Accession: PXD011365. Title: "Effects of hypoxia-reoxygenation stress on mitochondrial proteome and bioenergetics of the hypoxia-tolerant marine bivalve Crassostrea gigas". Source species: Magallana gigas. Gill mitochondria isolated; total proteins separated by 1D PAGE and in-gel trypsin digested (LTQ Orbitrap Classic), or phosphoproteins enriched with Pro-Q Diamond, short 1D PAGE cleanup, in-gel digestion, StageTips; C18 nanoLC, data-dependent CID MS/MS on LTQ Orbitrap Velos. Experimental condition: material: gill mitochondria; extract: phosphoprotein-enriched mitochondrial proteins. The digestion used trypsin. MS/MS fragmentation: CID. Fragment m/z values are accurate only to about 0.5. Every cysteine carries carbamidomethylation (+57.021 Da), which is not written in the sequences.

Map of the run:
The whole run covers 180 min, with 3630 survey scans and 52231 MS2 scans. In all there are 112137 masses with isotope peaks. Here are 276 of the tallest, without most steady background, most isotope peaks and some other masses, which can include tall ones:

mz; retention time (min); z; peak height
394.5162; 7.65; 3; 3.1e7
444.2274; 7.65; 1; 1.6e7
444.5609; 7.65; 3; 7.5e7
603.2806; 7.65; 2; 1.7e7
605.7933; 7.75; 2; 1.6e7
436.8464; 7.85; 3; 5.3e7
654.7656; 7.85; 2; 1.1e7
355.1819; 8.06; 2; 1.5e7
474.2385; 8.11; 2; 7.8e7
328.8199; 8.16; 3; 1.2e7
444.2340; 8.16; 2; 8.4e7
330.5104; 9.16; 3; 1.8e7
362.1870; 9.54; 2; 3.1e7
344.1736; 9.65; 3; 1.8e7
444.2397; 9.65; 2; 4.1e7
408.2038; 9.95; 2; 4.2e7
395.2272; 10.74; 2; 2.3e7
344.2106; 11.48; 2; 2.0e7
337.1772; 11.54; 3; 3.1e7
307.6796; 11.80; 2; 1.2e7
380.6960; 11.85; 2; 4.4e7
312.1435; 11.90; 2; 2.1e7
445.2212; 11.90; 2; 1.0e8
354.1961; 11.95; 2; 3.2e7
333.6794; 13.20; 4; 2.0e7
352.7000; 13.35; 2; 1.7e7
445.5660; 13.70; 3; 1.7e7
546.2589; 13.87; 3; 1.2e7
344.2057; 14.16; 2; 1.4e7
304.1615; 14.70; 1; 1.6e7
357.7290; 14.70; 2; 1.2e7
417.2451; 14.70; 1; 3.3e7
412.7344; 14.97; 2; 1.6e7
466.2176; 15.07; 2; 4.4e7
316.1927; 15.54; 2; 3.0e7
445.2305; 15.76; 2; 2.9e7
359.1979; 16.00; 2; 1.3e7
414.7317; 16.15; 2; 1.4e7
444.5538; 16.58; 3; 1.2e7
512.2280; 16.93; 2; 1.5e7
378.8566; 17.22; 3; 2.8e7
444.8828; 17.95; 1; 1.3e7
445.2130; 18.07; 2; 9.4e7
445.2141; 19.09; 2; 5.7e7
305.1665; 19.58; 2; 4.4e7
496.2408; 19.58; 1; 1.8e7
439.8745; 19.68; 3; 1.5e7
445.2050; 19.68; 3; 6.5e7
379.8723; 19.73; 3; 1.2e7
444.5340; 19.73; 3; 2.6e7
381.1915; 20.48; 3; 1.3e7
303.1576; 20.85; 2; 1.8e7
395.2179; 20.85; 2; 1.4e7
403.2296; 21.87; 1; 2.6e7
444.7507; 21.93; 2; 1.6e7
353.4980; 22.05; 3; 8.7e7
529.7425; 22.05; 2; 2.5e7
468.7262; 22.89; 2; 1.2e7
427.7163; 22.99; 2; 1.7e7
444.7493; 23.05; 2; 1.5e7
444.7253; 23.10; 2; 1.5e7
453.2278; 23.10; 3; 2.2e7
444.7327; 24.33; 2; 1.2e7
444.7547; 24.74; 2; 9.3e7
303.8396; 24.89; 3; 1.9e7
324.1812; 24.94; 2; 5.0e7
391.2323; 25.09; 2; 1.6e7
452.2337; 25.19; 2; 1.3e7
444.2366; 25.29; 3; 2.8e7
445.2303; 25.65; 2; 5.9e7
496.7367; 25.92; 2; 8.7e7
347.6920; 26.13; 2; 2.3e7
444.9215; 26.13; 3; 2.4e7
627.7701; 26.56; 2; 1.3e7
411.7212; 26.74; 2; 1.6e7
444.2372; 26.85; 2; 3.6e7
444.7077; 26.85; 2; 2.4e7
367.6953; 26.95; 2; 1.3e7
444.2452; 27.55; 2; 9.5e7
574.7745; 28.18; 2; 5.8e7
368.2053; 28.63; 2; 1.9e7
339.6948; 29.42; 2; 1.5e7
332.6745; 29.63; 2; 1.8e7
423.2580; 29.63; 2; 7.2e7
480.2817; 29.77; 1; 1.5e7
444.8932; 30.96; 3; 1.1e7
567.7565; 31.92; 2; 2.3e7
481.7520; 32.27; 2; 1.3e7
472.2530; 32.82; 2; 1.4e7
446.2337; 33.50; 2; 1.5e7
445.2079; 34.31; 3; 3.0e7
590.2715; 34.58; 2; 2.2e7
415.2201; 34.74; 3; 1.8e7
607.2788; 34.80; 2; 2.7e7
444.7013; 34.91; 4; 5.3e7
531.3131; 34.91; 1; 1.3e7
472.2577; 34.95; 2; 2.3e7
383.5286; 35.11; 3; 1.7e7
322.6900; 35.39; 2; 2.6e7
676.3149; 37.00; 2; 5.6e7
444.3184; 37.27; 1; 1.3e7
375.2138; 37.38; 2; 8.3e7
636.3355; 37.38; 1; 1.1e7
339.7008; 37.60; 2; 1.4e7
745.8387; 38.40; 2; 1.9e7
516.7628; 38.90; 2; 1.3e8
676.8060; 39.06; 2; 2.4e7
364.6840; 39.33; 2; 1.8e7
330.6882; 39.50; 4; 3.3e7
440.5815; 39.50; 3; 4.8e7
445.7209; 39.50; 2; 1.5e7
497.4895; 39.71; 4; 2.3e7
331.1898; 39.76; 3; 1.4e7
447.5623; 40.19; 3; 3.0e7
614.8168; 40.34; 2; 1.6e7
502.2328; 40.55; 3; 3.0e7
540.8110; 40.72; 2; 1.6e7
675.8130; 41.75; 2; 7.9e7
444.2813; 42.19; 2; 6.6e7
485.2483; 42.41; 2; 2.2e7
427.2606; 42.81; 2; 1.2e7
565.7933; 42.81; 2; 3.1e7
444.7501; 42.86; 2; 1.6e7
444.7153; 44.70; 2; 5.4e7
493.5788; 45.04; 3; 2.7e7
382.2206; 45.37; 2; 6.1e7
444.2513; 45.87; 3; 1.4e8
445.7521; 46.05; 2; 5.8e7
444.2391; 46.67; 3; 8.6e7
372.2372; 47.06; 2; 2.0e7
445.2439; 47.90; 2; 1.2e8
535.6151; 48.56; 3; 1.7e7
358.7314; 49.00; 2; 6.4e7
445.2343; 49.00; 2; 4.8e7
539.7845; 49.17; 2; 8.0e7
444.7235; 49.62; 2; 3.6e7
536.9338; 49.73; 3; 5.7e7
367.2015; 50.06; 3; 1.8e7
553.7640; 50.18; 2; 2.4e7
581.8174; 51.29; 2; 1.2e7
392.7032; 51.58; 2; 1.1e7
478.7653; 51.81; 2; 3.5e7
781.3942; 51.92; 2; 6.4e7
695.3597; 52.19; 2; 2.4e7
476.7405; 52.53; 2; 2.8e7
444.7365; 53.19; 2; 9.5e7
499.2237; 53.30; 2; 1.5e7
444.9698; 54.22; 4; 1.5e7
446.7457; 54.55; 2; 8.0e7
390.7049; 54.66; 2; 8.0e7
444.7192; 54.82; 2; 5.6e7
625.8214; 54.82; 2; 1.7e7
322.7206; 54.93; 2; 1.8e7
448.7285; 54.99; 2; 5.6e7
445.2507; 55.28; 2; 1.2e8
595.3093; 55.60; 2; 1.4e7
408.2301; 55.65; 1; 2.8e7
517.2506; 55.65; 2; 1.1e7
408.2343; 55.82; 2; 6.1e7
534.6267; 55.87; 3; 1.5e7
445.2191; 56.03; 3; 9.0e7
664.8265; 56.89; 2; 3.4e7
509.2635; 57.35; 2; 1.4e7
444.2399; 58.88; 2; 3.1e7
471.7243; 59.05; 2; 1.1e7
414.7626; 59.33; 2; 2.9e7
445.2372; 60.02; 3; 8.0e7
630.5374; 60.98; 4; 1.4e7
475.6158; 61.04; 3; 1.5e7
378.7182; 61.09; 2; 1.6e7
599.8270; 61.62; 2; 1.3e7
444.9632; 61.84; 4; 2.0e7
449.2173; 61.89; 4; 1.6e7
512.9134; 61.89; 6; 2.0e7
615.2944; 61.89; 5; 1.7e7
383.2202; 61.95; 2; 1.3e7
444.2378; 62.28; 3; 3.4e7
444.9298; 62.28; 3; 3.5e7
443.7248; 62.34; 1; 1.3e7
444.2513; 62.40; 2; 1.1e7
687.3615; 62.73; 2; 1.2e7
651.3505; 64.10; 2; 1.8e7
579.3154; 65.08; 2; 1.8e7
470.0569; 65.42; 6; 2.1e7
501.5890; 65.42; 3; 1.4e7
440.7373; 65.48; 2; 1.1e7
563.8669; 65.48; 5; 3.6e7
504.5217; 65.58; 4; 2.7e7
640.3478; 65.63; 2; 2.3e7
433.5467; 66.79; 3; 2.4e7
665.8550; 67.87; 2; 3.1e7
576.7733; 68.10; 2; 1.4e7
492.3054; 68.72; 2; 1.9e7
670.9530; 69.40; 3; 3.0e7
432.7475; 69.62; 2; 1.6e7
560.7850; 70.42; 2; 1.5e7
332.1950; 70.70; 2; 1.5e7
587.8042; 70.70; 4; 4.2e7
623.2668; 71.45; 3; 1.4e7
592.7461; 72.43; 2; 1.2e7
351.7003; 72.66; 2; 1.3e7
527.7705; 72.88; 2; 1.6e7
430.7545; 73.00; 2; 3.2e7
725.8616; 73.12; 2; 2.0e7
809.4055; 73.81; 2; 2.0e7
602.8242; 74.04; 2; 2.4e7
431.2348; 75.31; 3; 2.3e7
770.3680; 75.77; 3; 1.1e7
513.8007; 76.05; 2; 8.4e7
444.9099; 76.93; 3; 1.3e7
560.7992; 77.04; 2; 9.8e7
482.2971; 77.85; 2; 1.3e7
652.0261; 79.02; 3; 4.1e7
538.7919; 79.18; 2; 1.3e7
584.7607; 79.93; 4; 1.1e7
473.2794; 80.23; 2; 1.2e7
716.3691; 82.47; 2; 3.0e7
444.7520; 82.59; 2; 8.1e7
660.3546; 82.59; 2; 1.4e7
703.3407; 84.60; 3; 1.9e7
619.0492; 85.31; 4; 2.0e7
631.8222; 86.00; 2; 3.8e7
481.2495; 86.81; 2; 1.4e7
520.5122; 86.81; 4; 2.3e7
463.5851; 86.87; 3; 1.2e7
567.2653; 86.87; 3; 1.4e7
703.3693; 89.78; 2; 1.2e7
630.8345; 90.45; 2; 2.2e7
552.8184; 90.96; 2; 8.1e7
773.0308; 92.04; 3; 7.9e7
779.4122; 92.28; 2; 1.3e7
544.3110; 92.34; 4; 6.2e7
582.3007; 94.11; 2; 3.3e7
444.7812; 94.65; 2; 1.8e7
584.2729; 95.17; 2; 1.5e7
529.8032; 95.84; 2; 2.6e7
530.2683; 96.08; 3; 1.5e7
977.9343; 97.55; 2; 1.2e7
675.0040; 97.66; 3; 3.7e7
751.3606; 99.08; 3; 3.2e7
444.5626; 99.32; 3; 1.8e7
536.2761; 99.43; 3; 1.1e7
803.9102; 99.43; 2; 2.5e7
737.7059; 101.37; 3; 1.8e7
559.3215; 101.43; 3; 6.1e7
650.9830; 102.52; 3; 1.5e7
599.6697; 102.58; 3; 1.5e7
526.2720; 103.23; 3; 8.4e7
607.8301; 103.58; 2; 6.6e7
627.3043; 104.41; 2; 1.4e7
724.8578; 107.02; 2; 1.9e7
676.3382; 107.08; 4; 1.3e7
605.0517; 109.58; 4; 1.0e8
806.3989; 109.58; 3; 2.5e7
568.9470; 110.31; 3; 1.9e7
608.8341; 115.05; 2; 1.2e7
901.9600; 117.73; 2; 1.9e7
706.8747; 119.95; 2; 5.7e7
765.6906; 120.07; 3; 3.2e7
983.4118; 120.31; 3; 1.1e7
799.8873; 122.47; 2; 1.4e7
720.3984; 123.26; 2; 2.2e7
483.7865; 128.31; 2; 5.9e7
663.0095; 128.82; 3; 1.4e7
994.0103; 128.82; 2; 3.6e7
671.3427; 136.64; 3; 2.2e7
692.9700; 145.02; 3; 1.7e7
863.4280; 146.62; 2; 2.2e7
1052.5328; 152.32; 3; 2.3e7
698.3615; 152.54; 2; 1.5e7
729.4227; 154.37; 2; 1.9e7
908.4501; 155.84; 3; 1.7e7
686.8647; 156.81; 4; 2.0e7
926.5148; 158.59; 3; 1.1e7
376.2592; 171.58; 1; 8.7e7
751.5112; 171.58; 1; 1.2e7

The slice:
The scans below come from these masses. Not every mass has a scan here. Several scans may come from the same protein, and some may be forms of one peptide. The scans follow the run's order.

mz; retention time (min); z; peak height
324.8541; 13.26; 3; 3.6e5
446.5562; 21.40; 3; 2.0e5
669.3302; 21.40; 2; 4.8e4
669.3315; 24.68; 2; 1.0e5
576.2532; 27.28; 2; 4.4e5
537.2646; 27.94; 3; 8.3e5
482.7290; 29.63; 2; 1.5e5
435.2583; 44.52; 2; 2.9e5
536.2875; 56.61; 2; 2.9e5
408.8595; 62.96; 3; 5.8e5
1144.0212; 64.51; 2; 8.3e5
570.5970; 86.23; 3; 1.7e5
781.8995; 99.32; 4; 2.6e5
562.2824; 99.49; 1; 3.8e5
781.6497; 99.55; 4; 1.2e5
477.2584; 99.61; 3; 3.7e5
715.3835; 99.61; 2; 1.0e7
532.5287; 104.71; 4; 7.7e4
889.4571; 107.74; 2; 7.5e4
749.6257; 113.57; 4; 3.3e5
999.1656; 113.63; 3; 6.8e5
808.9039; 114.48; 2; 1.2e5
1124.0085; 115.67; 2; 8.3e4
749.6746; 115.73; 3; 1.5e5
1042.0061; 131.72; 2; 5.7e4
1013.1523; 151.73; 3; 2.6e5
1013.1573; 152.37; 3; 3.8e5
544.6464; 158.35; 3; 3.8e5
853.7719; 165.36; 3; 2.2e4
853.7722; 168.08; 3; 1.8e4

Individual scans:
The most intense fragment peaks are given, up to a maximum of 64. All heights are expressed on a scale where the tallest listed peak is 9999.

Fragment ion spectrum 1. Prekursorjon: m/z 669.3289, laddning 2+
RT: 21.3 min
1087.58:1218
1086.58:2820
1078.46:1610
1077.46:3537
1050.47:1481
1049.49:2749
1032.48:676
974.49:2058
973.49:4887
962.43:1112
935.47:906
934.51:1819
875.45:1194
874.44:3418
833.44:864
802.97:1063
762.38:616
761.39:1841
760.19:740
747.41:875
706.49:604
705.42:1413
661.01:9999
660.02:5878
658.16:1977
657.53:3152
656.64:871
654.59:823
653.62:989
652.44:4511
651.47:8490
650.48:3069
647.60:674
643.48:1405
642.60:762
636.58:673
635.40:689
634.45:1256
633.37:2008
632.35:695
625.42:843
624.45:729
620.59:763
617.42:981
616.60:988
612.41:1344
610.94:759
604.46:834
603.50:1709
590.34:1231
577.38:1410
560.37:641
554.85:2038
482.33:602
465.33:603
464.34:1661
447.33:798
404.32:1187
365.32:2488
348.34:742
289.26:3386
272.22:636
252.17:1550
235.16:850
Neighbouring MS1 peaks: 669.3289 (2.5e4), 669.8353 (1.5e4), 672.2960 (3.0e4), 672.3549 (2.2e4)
Peptide call: NHIVIQNDN[Deamidated]NR
Probability correct: 0.98
Other contenders: -
Fragment annotation:
289.26: y2
404.32: y3
633.37: y5
761.39: y6
874.44: y7
973.49: y8
1086.58: y9
612.41: y10++
252.17: b2
365.32: b3
464.34: b4
577.38: b5
705.42: b6
934.51: b8
1049.49: b9
272.22: y2-NH3
235.16: b2-NH3
348.34: b3-NH3
447.33: b4-NH3
560.37: b5-NH3
1032.48: b9-NH3
660.02: precursor-H2O++
465.33: b4 isotope
706.49: b6 isotope
762.38: y6 isotope
875.45: y7 isotope
935.47: b8 isotope
974.49: y8 isotope
1050.47: b9 isotope
1087.58: y9 isotope

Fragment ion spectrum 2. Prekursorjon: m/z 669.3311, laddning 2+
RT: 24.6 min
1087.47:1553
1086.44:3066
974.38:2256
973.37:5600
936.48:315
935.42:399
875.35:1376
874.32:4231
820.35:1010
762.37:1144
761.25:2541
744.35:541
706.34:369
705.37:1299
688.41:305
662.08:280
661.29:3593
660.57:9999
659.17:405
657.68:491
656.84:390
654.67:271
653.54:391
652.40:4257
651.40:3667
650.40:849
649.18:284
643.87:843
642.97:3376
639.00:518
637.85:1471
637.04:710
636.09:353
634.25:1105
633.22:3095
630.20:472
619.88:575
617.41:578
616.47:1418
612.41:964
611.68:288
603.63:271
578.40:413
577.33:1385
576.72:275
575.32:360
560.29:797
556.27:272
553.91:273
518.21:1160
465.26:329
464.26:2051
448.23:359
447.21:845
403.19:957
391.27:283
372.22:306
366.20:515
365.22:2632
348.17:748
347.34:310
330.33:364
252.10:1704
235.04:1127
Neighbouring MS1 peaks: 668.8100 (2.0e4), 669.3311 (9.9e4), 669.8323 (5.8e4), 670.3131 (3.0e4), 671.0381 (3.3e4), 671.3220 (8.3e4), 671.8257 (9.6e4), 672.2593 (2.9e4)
Same precursor as scan 1, but 3 min later. A modification may sit on another residue here, which would move the fragments between the two sites. The peaks in common include scan 1's b5, b6, y5, y6, y7, y8, y9 and y10++.
Peptide call: NHIVIQN[Deamidated]DNNR
Probability correct: 0.98
Other contenders: -
Fragment annotation:
403.19: y3
518.21: y4
633.22: y5
761.25: y6
874.32: y7
973.37: y8
1086.44: y9
612.41: y10++
252.10: b2
365.22: b3
464.26: b4
577.33: b5
705.37: b6
820.35: b7
935.42: b8
744.35: y6-NH3
235.04: b2-NH3
348.17: b3-NH3
447.21: b4-NH3
560.29: b5-NH3
688.41: b6-NH3
660.57: precursor-H2O++
661.29: precursor-NH3++
366.20: b3 isotope
465.26: b4 isotope
578.40: b5 isotope
634.25: y5 isotope
706.34: b6 isotope
762.37: y6 isotope
875.35: y7 isotope
974.38: y8 isotope
1087.47: y9 isotope

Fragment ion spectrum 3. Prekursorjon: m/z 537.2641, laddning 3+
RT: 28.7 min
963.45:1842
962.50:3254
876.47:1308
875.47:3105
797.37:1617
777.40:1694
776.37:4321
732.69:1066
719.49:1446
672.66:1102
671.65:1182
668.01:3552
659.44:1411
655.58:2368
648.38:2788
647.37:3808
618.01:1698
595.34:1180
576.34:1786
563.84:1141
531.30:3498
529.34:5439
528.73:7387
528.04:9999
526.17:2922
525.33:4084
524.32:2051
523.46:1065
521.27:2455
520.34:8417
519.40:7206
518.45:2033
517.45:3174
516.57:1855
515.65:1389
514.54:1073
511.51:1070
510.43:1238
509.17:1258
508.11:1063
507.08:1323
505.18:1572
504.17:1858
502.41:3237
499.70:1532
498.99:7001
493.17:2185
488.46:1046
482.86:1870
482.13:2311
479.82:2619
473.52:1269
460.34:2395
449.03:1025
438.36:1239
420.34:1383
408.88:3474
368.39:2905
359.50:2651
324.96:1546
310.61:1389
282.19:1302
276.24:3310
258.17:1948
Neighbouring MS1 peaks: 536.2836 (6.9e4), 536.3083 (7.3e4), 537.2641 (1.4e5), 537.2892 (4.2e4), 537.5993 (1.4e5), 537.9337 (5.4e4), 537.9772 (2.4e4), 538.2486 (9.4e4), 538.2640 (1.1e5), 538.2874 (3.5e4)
Peptide call: N[Deamidated]GKPHISVEANGEEK
Probability correct: 0.85
Other contenders: -
Fragment annotation:
276.24: y2
576.34: y5
647.37: y6
776.37: y7
875.47: y8
438.36: y8++
962.50: y9
655.58: y12++
719.49: y13++
498.99: y14+++
324.96: b6++
368.39: b7++
668.01: b13++
258.17: y2-H2O
408.88: b8-H2O++
531.30: precursor-H2O+++
777.40: y7 isotope
876.47: y8 isotope

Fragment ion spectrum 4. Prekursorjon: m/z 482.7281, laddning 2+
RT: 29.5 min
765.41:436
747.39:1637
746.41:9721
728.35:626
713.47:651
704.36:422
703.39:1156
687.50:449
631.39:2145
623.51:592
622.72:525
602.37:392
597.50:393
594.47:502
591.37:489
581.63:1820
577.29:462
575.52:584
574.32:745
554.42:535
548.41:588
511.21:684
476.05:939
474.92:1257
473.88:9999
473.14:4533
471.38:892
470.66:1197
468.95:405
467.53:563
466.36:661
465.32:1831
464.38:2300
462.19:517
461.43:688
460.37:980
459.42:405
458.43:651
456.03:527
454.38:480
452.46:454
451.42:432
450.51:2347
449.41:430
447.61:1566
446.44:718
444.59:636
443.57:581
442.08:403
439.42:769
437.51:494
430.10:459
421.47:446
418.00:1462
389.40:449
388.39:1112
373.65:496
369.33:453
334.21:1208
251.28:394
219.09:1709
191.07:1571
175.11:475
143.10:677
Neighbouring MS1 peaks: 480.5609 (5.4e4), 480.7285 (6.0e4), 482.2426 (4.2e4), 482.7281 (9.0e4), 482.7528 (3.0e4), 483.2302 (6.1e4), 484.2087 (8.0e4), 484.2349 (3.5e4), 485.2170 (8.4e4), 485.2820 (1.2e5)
Peptide call: unidentified

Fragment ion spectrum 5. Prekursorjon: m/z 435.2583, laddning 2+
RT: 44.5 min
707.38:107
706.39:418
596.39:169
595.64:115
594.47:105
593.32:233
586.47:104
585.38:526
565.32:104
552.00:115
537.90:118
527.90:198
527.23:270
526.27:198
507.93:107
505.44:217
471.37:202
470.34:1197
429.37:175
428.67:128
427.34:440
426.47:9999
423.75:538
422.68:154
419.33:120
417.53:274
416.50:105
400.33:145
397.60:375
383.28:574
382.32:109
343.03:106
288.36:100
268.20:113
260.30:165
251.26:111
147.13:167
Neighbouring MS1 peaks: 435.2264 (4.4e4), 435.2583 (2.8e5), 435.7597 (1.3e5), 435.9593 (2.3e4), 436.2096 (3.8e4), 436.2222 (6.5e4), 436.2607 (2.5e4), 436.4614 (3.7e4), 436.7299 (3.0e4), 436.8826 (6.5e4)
Peptide call: QGVDPIIK
Probability correct: 0.99
Other contenders: -
Fragment annotation:
470.34: y4
585.38: y5
383.28: b4-NH3
593.32: b6-NH3
706.39: b7-NH3
426.47: precursor-H2O++
471.37: y4 isotope
586.47: y5 isotope
594.47: b6-NH3 isotope
707.38: b7-NH3 isotope

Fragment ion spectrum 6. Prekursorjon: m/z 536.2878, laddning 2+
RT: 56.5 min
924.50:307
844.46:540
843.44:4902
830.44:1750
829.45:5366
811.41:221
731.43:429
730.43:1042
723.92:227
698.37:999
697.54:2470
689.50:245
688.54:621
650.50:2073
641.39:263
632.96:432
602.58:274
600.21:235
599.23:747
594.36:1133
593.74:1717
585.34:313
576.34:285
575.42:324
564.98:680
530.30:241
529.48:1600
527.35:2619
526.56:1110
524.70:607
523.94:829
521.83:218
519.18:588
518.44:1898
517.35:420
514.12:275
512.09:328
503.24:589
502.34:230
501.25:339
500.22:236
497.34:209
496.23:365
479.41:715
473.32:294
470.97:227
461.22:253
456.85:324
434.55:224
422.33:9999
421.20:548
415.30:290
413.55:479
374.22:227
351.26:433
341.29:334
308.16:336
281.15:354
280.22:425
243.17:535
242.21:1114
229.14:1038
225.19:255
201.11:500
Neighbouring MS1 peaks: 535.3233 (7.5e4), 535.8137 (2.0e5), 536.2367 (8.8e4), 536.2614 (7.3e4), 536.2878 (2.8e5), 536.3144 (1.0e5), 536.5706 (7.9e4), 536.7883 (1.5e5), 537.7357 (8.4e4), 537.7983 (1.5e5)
Peptide call: VEPGLDSLNK
Probability correct: 0.90
Other contenders: -
Fragment annotation:
374.22: y3
461.22: y4
843.44: y8
422.33: y8++
229.14: b2
496.23: b5
811.41: b8
308.16: b3-H2O
201.11: a2
527.35: precursor-H2O++
844.46: y8 isotope

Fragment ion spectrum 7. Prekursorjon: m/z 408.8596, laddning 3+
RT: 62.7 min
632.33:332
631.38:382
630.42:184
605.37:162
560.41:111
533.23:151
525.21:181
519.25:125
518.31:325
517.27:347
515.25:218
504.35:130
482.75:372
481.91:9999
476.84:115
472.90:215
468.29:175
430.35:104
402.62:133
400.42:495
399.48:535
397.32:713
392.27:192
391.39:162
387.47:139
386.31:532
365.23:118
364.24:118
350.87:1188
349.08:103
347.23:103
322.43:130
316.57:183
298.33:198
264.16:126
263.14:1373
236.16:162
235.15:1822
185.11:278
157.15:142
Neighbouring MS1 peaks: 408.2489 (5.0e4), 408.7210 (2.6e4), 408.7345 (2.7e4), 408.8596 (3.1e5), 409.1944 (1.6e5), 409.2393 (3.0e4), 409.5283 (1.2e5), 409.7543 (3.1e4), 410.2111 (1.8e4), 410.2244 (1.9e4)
Peptide call: DFFN[Deamidated]GKEPNR
Probability correct: 0.98
Other contenders: -
Fragment annotation:
386.31: y3
515.25: y4
350.87: y6++
481.91: y8++
263.14: b2
472.90: y8-H2O++
235.15: a2
387.47: y3 isotope

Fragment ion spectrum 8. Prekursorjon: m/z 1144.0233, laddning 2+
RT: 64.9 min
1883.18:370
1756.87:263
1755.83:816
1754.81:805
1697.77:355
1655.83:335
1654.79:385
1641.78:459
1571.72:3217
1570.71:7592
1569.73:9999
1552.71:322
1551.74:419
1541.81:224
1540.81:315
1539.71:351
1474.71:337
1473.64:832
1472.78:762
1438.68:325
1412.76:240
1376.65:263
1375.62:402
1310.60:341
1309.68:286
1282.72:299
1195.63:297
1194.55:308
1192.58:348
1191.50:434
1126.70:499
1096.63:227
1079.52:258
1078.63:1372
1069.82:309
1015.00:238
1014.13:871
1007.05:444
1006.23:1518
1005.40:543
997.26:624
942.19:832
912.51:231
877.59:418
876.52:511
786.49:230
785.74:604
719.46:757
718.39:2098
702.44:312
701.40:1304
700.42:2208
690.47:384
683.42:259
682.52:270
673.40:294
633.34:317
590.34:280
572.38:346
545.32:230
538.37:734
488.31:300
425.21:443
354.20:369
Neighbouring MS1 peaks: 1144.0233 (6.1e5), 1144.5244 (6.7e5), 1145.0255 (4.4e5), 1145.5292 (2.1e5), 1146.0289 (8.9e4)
Peptide call: LYQGAGGAPPPSGEEGADEKDEL
Probability correct: 0.99
Other contenders: -
Fragment annotation:
633.34: y5
876.52: y8
1005.40: y9
1191.50: y11
1375.62: y13
1472.78: y14
1569.73: y15
1697.77: y17
1754.81: y18
942.19: y20++
1006.23: y21++
590.34: b6
718.39: b8
912.51: b10
1096.63: b12
1282.72: b14
1539.71: b17
1654.79: b18
1014.13: b21++
1551.74: y15-H2O
572.38: b6-H2O
700.42: b8-H2O
690.47: a8
719.46: b8 isotope
1192.58: y11 isotope
1376.65: y13 isotope
1473.64: y14 isotope
1540.81: b17 isotope
1570.71: y15 isotope
1655.83: b18 isotope
1755.83: y18 isotope

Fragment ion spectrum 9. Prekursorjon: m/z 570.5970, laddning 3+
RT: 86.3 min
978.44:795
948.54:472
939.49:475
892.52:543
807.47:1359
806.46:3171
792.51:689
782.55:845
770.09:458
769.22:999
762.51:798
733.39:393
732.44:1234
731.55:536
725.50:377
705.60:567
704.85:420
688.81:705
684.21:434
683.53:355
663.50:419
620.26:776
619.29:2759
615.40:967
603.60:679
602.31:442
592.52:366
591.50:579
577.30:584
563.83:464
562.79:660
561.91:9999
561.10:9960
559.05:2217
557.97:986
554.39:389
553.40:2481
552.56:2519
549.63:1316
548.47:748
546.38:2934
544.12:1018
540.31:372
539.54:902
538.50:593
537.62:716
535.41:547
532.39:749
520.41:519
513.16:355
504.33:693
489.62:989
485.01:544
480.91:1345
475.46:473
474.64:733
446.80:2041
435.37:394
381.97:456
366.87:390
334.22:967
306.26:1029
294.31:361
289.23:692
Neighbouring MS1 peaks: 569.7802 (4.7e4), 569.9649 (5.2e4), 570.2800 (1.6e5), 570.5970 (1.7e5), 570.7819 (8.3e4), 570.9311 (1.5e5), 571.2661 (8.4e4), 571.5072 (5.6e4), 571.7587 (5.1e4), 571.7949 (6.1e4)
Peptide call: SHYNIFSEIDDQNK
Probability correct: 0.99
Other contenders: -
Fragment annotation:
504.33: y4
619.29: y5
732.44: y6
948.54: y8
548.47: y9++
615.40: b5
762.51: b6
978.44: b8
489.62: b8++
546.38: b9++
725.50: b12++
782.55: b13++
539.54: y9-H2O++
480.91: b8-H2O++
620.26: y5 isotope
733.39: y6 isotope

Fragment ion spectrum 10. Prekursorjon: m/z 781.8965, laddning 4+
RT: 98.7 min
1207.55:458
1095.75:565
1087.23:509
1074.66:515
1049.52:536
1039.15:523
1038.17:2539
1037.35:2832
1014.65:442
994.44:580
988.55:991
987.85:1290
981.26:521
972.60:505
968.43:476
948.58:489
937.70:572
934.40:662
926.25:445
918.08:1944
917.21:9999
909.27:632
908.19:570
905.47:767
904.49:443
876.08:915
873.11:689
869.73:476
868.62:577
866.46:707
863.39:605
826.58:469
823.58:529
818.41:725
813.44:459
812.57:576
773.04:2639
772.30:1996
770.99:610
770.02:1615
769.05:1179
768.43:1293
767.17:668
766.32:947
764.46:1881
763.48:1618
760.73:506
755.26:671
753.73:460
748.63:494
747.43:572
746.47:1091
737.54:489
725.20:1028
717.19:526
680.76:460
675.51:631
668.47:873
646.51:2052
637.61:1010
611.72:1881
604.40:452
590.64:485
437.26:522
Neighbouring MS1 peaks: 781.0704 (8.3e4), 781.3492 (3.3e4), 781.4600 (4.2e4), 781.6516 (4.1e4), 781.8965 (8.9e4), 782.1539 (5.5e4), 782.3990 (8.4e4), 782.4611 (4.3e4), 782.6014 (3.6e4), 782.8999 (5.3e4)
Peptide call: KSQIFSTAADN[Deamidated]QPTVTIQVFEGERPMTK
Probability correct: 0.20
Other contenders: KSQIFSTAADNQ[Deamidated]PTVTIQVFEGERPMTK [0.10]; KSQIFSTAADNQPTVTIQVFEGERPMTK at M+1 [0.05]
Fragment annotation (top candidate):
818.41: y7
768.43: y13++
868.62: y15++
917.21: y16++
611.72: y16+++
981.26: y17++
604.40: b5
863.39: b8
934.40: b9
1049.52: b10
764.46: a7

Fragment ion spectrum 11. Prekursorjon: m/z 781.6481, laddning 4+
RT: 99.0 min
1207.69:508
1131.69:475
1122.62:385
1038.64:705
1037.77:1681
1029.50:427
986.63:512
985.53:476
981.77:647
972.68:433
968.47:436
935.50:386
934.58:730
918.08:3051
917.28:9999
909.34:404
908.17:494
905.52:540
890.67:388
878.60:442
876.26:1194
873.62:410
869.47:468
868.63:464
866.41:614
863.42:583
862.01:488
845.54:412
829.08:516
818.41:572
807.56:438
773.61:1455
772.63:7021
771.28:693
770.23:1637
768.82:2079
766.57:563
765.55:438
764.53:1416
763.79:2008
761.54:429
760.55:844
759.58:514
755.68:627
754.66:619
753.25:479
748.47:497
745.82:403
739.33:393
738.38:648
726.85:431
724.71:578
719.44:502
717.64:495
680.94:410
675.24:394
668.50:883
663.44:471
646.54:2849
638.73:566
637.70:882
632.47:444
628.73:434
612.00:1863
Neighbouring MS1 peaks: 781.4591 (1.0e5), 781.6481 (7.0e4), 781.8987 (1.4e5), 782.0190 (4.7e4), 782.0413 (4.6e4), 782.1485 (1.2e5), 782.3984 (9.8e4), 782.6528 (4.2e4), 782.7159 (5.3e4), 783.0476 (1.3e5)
Peptide call: KSQIFSTAADNQPTVTIQVFEGERPMTK
Probability correct: 0.90
Other contenders: -
Fragment annotation:
632.47: y5
818.41: y7
768.82: y13++
917.28: y16++
612.00: y16+++
863.42: b8
934.58: b9
646.54: b12++
935.50: b9 isotope

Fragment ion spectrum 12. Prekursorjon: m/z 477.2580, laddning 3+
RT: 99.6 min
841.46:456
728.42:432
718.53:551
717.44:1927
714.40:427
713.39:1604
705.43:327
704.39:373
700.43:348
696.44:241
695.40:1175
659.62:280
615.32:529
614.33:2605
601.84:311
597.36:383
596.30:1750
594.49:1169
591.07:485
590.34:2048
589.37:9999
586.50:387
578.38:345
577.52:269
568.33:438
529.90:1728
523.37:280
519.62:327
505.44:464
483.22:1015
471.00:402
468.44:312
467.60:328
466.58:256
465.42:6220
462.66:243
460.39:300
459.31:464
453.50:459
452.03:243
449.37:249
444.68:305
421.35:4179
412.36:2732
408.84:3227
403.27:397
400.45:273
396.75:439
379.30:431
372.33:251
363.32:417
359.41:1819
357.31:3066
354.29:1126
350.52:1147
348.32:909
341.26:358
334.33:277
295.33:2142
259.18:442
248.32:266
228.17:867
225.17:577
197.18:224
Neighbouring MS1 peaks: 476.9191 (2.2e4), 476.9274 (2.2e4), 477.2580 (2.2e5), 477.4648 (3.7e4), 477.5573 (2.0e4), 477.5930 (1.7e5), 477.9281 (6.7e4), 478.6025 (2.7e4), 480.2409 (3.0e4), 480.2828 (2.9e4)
Peptide call: ELEEIVQPIMTK
Probability correct: 0.99
Other contenders: -
Fragment annotation:
248.32: y2
379.30: y3
589.37: y5
295.33: y5++
717.44: y6
359.41: y6++
408.84: y7++
465.42: y8++
529.90: y9++
594.49: y10++
372.33: b3
614.33: b5
713.39: b6
357.31: b6++
841.46: b7
421.35: b7++
225.17: b2-H2O
354.29: b3-H2O
483.22: b4-H2O
596.30: b5-H2O
695.40: b6-H2O
348.32: b6-H2O++
412.36: b7-H2O++
590.34: y5 isotope
597.36: b5-H2O isotope
615.32: b5 isotope
696.44: b6-H2O isotope
714.40: b6 isotope
718.53: y6 isotope

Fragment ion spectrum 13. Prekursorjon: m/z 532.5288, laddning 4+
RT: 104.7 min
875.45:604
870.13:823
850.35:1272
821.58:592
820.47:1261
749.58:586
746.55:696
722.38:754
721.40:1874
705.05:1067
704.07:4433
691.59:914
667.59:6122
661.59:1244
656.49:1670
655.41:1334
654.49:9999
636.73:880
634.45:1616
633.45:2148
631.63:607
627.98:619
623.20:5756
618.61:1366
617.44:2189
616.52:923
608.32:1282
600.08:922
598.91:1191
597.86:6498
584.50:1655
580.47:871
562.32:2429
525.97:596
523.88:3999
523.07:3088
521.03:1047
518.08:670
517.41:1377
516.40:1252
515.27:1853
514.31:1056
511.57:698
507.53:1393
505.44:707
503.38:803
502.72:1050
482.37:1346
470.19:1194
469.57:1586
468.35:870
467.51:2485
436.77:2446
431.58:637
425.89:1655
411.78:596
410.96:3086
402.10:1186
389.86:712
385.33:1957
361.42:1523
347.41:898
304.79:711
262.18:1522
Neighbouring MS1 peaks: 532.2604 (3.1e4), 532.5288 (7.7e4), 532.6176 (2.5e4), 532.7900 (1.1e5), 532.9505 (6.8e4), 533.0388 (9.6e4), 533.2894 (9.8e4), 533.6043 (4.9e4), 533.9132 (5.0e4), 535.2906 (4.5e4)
Peptide call: THQGLALVIANFTEGEDRR
Probability correct: 0.90
Other contenders: -
Fragment annotation:
505.44: y8++
562.32: y9++
597.86: y10++
654.49: y11++
704.07: y12++
608.32: b6
304.79: b6++
721.40: b7
361.42: b7++
820.47: b8
410.96: b8++
467.51: b9++
502.72: b10++
633.45: b12++
722.38: b7 isotope
821.58: b8 isotope

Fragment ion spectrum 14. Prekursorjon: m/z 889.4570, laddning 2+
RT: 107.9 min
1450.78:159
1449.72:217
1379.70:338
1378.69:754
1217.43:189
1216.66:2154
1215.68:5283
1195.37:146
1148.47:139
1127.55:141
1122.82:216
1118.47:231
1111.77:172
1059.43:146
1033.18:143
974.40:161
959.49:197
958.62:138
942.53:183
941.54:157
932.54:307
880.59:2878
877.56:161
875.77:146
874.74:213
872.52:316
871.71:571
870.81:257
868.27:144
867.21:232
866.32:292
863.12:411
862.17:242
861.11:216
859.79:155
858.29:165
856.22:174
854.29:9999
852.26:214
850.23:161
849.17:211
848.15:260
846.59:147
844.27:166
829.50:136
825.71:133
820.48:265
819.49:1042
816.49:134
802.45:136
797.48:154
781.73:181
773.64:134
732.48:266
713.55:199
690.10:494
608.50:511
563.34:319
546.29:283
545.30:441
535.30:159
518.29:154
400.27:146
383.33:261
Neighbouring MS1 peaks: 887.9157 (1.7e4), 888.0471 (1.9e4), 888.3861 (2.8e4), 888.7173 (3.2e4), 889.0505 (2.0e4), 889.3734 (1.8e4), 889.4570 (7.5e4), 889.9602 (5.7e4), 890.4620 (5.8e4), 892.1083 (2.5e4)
Peptide call: QSLAYPWISGNTALEK
Probability correct: 0.99
Other contenders: -
Fragment annotation:
732.48: y7
819.49: y8
932.54: y9
1118.47: y10
1215.68: y11
608.50: y11++
1378.69: y12
690.10: y12++
1449.72: y13
563.34: b5
383.33: b4-NH3
545.30: b5-H2O
880.59: precursor-H2O++
820.48: y8 isotope
1216.66: y11 isotope
1379.70: y12 isotope
1450.78: y13 isotope

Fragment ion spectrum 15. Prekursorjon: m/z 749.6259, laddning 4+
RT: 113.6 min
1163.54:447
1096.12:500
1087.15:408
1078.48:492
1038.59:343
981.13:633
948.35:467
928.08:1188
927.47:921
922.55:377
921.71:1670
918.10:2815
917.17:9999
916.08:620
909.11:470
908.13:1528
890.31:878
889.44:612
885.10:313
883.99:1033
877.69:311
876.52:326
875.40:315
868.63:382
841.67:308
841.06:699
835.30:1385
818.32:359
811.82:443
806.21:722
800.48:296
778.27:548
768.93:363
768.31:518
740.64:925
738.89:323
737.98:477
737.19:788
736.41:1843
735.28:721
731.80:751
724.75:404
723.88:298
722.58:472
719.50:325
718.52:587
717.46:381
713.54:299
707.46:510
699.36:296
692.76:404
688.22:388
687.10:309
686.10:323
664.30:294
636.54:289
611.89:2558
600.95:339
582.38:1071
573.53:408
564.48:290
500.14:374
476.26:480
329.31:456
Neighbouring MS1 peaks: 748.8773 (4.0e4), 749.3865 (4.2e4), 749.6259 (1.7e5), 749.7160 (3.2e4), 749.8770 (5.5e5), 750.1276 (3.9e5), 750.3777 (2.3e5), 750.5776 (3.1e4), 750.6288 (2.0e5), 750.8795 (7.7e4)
Against scan 11, the neutral mass is about 128.09 Da lighter. The peaks in common include scan 11's y7, y16++ and y16+++. Moved by the same mass, divided by the ion's charge: that scan's b8 to 735.28 (b7 here), b12++ to 582.38 (b11++ here).
Peptide call: SQIFSTAADNQPTVTIQVFEGERPMTK
Probability correct: 0.99
Other contenders: -
Fragment annotation:
818.32: y7
768.31: y13++
868.63: y15++
917.17: y16++
611.89: y16+++
981.13: y17++
927.47: y25+++
664.30: b6
735.28: b7
1163.54: b11
582.38: b11++
908.13: y16-H2O++

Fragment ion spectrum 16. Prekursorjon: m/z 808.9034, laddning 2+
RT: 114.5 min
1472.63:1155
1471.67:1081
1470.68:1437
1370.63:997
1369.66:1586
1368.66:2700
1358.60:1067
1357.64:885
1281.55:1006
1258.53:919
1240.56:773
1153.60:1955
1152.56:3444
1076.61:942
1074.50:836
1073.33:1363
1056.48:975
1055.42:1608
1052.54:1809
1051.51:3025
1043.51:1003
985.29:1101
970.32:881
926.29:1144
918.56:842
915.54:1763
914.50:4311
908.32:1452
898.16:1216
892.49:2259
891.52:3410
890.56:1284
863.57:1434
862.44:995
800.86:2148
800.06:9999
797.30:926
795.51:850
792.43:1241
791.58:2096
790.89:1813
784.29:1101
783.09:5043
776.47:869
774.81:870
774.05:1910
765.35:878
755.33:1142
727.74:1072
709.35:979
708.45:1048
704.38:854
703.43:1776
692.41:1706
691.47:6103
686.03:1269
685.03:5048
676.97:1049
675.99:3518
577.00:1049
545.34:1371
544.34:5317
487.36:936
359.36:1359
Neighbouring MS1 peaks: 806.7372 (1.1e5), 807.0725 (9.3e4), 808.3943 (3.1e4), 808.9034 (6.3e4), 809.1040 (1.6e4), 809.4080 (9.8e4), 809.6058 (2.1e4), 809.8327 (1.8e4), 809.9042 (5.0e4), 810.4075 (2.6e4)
Peptide call: TFSETCSLFGQVLK
Probability correct: 0.99
Other contenders: -
Fragment annotation:
359.36: y3
487.36: y4
544.34: y5
691.47: y6
891.52: y8
1051.51: y9
1152.56: y10
577.00: y10++
1281.55: y11
1368.66: y12
685.03: y12++
926.29: b8
1073.33: b9
1258.53: b11
1357.64: b12
1470.68: b13
675.99: y12-H2O++
908.32: b8-H2O
1055.42: b9-H2O
1240.56: b11-H2O
800.06: precursor-H2O++
545.34: y5 isotope
692.41: y6 isotope
892.49: y8 isotope
1052.54: y9 isotope
1056.48: b9-H2O isotope
1074.50: b9 isotope
1153.60: y10 isotope
1369.66: y12 isotope
1471.67: b13 isotope

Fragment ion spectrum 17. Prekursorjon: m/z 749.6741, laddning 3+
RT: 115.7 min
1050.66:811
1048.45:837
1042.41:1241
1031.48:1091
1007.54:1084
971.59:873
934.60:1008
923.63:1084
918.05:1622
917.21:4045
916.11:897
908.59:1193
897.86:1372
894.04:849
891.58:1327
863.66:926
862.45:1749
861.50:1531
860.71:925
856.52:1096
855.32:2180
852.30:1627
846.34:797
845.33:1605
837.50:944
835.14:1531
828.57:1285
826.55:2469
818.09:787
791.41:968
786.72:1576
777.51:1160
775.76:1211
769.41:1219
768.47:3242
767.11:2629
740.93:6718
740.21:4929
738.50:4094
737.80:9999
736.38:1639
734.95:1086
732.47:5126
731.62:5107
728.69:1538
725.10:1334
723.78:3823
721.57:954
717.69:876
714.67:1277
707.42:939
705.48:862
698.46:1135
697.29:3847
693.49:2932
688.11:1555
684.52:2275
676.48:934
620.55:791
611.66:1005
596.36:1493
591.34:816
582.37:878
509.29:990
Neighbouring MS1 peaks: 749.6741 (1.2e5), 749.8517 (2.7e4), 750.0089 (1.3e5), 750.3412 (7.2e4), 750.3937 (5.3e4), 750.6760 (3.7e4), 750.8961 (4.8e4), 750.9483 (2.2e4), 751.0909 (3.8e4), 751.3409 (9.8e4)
Peptide call: YGNLNNWWTDQSATSFQSK
Probability correct: 0.99
Other contenders: -
Fragment annotation:
509.29: y4
596.36: y5
697.29: y6
768.47: y7
855.32: y8
693.49: y12++
862.45: b7
1048.45: b8
740.21: b12++
826.55: b14++
1007.54: b17++
731.62: b12-H2O++
698.46: y6 isotope
769.41: y7 isotope
856.52: y8 isotope

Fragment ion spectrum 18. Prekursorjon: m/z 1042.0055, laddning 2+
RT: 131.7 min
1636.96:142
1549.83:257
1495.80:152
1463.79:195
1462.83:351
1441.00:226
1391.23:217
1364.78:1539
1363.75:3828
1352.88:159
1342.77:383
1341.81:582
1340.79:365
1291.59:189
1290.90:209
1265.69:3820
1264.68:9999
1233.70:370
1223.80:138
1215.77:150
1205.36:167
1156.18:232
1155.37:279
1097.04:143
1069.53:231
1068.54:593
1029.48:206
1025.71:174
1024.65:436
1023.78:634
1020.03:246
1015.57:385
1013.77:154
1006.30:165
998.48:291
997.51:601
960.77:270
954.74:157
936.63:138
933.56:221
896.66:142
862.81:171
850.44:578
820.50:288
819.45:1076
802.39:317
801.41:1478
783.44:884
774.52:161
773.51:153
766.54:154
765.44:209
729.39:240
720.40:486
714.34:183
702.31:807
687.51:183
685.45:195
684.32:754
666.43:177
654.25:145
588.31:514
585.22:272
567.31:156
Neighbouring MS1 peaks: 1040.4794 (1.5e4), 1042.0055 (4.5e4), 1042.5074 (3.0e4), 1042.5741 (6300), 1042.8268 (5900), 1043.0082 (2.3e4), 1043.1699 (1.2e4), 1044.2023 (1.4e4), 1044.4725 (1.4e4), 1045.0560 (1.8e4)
Peptide call: TSEESSVVPVAFYVYYSR
Probability correct: 0.99
Other contenders: -
Fragment annotation:
588.31: y4
850.44: y6
1264.68: y10
1363.75: y11
1462.83: y12
1549.83: y13
720.40: b7
819.45: b8
1015.57: b10
1233.70: b12
1495.80: b14
702.31: b7-H2O
801.41: b8-H2O
820.50: b8 isotope
1265.69: y10 isotope
1364.78: y11 isotope
1463.79: y12 isotope

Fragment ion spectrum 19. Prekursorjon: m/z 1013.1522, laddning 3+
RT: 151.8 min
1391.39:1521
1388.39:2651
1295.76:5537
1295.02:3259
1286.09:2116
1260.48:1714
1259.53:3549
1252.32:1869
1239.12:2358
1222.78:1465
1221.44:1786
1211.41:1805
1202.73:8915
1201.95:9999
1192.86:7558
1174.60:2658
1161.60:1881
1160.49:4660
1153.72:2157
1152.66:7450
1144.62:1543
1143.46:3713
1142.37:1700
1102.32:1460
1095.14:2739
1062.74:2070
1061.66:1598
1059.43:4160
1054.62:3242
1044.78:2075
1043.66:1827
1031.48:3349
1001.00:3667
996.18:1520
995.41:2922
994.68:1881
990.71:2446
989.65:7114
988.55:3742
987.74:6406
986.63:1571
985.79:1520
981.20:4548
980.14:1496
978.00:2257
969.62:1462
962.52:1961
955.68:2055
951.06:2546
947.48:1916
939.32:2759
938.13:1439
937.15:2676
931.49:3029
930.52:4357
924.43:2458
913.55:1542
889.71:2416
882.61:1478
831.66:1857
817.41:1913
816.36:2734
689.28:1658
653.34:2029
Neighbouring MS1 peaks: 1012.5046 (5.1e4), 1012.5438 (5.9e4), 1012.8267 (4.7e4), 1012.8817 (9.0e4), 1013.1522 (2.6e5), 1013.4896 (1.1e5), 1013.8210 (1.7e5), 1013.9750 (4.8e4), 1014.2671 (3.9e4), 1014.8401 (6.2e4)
Peptide call: TFKALQQN[Deamidated]QPFIFDVVETNYGNGYDK
Probability correct: 0.30
Other contenders: TFKALQQNQPFIFDVVETNYGNGYDK at M+1 [0.25]; TFKALQQNQ[Deamidated]PFIFDVVETNYGNGYDK [0.20]; TFKALQQ[Deamidated]NQPFIFDVVETNYGNGYDK [0.05]
Fragment annotation (top candidate):
653.34: y6
816.36: y7
1031.48: y9
1160.49: y10
1259.53: y11
989.65: y17++
1239.12: y21++
1295.76: y22++
1054.62: b18++
1161.60: y10 isotope
1260.48: y11 isotope

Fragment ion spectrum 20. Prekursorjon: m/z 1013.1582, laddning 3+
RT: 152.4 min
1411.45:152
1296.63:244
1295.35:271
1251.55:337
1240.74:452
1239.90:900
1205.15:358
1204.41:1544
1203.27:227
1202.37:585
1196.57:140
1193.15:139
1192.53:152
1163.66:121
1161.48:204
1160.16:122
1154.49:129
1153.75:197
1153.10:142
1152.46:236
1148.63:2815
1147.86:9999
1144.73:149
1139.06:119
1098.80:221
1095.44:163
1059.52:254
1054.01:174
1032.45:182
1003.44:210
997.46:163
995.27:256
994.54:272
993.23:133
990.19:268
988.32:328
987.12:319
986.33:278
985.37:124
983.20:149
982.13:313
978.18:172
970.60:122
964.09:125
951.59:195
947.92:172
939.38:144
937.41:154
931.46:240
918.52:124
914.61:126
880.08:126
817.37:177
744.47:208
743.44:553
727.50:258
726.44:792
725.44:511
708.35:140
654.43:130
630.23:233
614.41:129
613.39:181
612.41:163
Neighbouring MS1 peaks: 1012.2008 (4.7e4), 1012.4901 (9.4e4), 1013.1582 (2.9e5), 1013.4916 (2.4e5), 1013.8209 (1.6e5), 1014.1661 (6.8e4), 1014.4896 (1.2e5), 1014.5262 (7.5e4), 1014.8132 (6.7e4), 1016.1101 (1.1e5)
Peptide call: TFKALQQNQPFIFDVVETNYGN[Deamidated]GYDK
Probability correct: 0.80
Other contenders: -
Fragment annotation:
1161.48: y10
990.19: y17++
1059.52: b9
1003.44: b17++
994.54: b17-H2O++

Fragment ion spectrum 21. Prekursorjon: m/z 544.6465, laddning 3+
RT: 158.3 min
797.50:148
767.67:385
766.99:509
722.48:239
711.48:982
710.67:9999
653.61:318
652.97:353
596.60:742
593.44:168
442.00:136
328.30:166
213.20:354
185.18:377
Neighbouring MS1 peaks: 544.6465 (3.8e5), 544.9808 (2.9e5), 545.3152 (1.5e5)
Peptide call: VLDIVKEIEDAFIK
Probability correct: 0.99
Other contenders: -
Fragment annotation:
593.44: y5
722.48: y6
596.60: y10++
652.97: y11++
710.67: y12++
766.99: y13++
213.20: b2
328.30: b3
797.50: b7
185.18: a2

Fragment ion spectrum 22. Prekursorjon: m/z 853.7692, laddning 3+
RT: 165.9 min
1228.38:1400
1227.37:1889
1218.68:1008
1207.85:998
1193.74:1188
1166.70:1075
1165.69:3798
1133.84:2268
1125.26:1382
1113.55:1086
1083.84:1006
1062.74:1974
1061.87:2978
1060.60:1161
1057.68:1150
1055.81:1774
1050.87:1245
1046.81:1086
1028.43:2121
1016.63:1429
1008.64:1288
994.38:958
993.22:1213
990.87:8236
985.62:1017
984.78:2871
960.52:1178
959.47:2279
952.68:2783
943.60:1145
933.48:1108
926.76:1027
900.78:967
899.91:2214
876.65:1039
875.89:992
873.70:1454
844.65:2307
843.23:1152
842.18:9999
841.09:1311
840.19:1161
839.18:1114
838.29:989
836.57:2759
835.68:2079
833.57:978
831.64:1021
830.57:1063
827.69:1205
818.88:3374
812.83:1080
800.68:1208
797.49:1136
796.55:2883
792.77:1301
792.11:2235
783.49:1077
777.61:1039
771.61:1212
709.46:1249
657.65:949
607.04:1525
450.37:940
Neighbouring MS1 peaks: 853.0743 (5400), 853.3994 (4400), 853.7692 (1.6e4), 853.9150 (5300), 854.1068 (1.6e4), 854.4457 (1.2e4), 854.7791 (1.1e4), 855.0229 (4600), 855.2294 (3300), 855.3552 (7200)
Peptide call: DKESIGTVIGIDLGTTYSCVGVFK
Probability correct: 0.99
Other contenders: -
Fragment annotation:
450.37: y4
709.46: y6
796.55: y7
959.47: y8
1060.60: y9
1218.68: y11
1050.87: y20++
830.57: b8
943.60: b9
1113.55: b11
1055.81: b20++
1133.84: b22++
797.49: y7 isotope
960.52: y8 isotope

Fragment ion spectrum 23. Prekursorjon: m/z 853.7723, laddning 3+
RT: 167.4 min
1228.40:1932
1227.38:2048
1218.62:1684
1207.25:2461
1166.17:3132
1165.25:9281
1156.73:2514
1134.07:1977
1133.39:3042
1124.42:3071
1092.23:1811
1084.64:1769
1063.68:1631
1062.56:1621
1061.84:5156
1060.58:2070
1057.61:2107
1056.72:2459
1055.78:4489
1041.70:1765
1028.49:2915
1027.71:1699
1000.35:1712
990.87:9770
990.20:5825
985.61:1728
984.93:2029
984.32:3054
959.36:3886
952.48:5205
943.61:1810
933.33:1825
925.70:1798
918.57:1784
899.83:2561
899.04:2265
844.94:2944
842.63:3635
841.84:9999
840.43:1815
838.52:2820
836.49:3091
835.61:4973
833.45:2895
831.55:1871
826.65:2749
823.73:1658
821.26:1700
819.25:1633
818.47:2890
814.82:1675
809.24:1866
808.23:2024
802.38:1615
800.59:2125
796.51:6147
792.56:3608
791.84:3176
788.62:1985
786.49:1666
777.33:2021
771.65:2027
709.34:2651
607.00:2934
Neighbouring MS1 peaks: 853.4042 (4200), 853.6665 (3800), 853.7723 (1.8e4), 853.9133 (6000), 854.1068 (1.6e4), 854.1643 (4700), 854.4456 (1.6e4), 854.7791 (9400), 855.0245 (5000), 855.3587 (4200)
Same precursor as scan 22. Shared peaks include scan 22's b9, b20++, b22++, y6, y7, y8, y9 and y11.
Peptide call: DKESIGTVIGIDLGTTYSCVGVFK
Probability correct: 0.90
Other contenders: -
Fragment annotation:
709.34: y6
796.51: y7
959.36: y8
1060.58: y9
1218.62: y11
943.61: b9
1055.78: b20++
1133.39: b22++
1207.25: b23++

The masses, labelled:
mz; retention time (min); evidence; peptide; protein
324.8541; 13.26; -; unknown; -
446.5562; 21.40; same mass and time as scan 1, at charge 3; NHIVIQNDN[Deamidated]NR; Endoplasmic reticulum chaperone BIP (K1QIR8)
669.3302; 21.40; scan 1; NHIVIQNDN[Deamidated]NR; Endoplasmic reticulum chaperone BIP (K1QIR8)
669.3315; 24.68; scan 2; NHIVIQN[Deamidated]DNNR; Endoplasmic reticulum chaperone BIP (K1QIR8)
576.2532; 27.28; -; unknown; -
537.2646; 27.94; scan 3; N[Deamidated]GKPHISVEANGEEK; Endoplasmic reticulum chaperone BIP (K1QIR8)
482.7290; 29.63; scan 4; unknown; -
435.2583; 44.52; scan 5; QGVDPIIK; Endothelin-converting enzyme 1 (A0A8W8NTG4)
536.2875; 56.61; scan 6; VEPGLDSLNK; Equilibrative nucleoside transporter 3 (A0A8W8IL64)
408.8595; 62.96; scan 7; DFFN[Deamidated]GKEPNR; Endoplasmic reticulum chaperone BIP (K1QIR8)
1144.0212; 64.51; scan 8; LYQGAGGAPPPSGEEGADEKDEL; Endoplasmic reticulum chaperone BIP (K1QIR8)
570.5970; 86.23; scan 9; SHYNIFSEIDDQNK; Endothelin-converting enzyme 1 (A0A8W8NTG4)
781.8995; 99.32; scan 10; KSQIFSTAADN[Deamidated]QPTVTIQVFEGERPMTK (only a guess); Endoplasmic reticulum chaperone BIP (K1QIR8), if the peptide is right
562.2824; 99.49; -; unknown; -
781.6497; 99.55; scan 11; KSQIFSTAADNQPTVTIQVFEGERPMTK; Endoplasmic reticulum chaperone BIP (K1QIR8)
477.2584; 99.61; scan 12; ELEEIVQPIMTK; Endoplasmic reticulum chaperone BIP (K1QIR8)
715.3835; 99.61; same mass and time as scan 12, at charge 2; ELEEIVQPIMTK; Endoplasmic reticulum chaperone BIP (K1QIR8)
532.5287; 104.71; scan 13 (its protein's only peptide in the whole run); THQGLALVIANFTEGEDRR; DNA-directed RNA polymerases I and III subunit RPAC2 (K1QKY4) (rests on one peptide)
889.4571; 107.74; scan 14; QSLAYPWISGNTALEK; Protein kinase domain-containing protein (A0A8W8LX77)
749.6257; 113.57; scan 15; SQIFSTAADNQPTVTIQVFEGERPMTK; Endoplasmic reticulum chaperone BIP (K1QIR8)
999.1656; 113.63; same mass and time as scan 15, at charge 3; SQIFSTAADNQPTVTIQVFEGERPMTK; Endoplasmic reticulum chaperone BIP (K1QIR8)
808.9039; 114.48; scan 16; TFSETCSLFGQVLK; Equilibrative nucleoside transporter 3 (A0A8W8IL64)
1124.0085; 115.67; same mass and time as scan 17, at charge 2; YGNLNNWWTDQSATSFQSK; Endothelin-converting enzyme 1 (A0A8W8NTG4)
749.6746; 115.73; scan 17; YGNLNNWWTDQSATSFQSK; Endothelin-converting enzyme 1 (A0A8W8NTG4)
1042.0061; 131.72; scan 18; TSEESSVVPVAFYVYYSR; C1q domain-containing protein (A0A8W8JHM7)
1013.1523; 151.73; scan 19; TFKALQQN[Deamidated]QPFIFDVVETNYGNGYDK (uncertain); C1q domain-containing protein (A0A8W8JHM7)
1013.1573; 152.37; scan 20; TFKALQQNQPFIFDVVETNYGN[Deamidated]GYDK (uncertain); C1q domain-containing protein (A0A8W8JHM7), if the peptide is right
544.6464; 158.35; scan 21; VLDIVKEIEDAFIK; Endothelin-converting enzyme 1 (A0A8W8NTG4)
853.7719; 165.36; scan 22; DKESIGTVIGIDLGTTYSCVGVFK; Endoplasmic reticulum chaperone BIP (K1QIR8)
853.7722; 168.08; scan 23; DKESIGTVIGIDLGTTYSCVGVFK; Endoplasmic reticulum chaperone BIP (K1QIR8)

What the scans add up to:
- Scans 1, 2, 3, 7, 8, 11, 12, 15, 22 and 23: 8 peptides of Endoplasmic reticulum chaperone BIP (CGI_10015492, K1QIR8, Magallana gigas). These scans cover residues 29-52, 129-143, 382-391, 452-479, 527-537 and 627-661 of its 661 residues. Scan 10 may belong here too.
- Scans 5, 9, 17 and 21: 4 peptides of Endothelin-converting enzyme 1 (A0A8W8NTG4, Magallana gigas). These scans cover residues 141-154, 195-202, 469-482 and 628-646 of its 777 residues.
- Scans 6 and 16: 2 peptides of Equilibrative nucleoside transporter 3 (A0A8W8IL64, Magallana gigas). These scans cover residues 47-56 and 296-309 of its 479 residues.
- Scans 18 and 19: 2 peptides of C1q domain-containing protein (A0A8W8JHM7, Magallana gigas). These scans cover residues 29-72 of its 178 residues. Scan 20 may belong here too.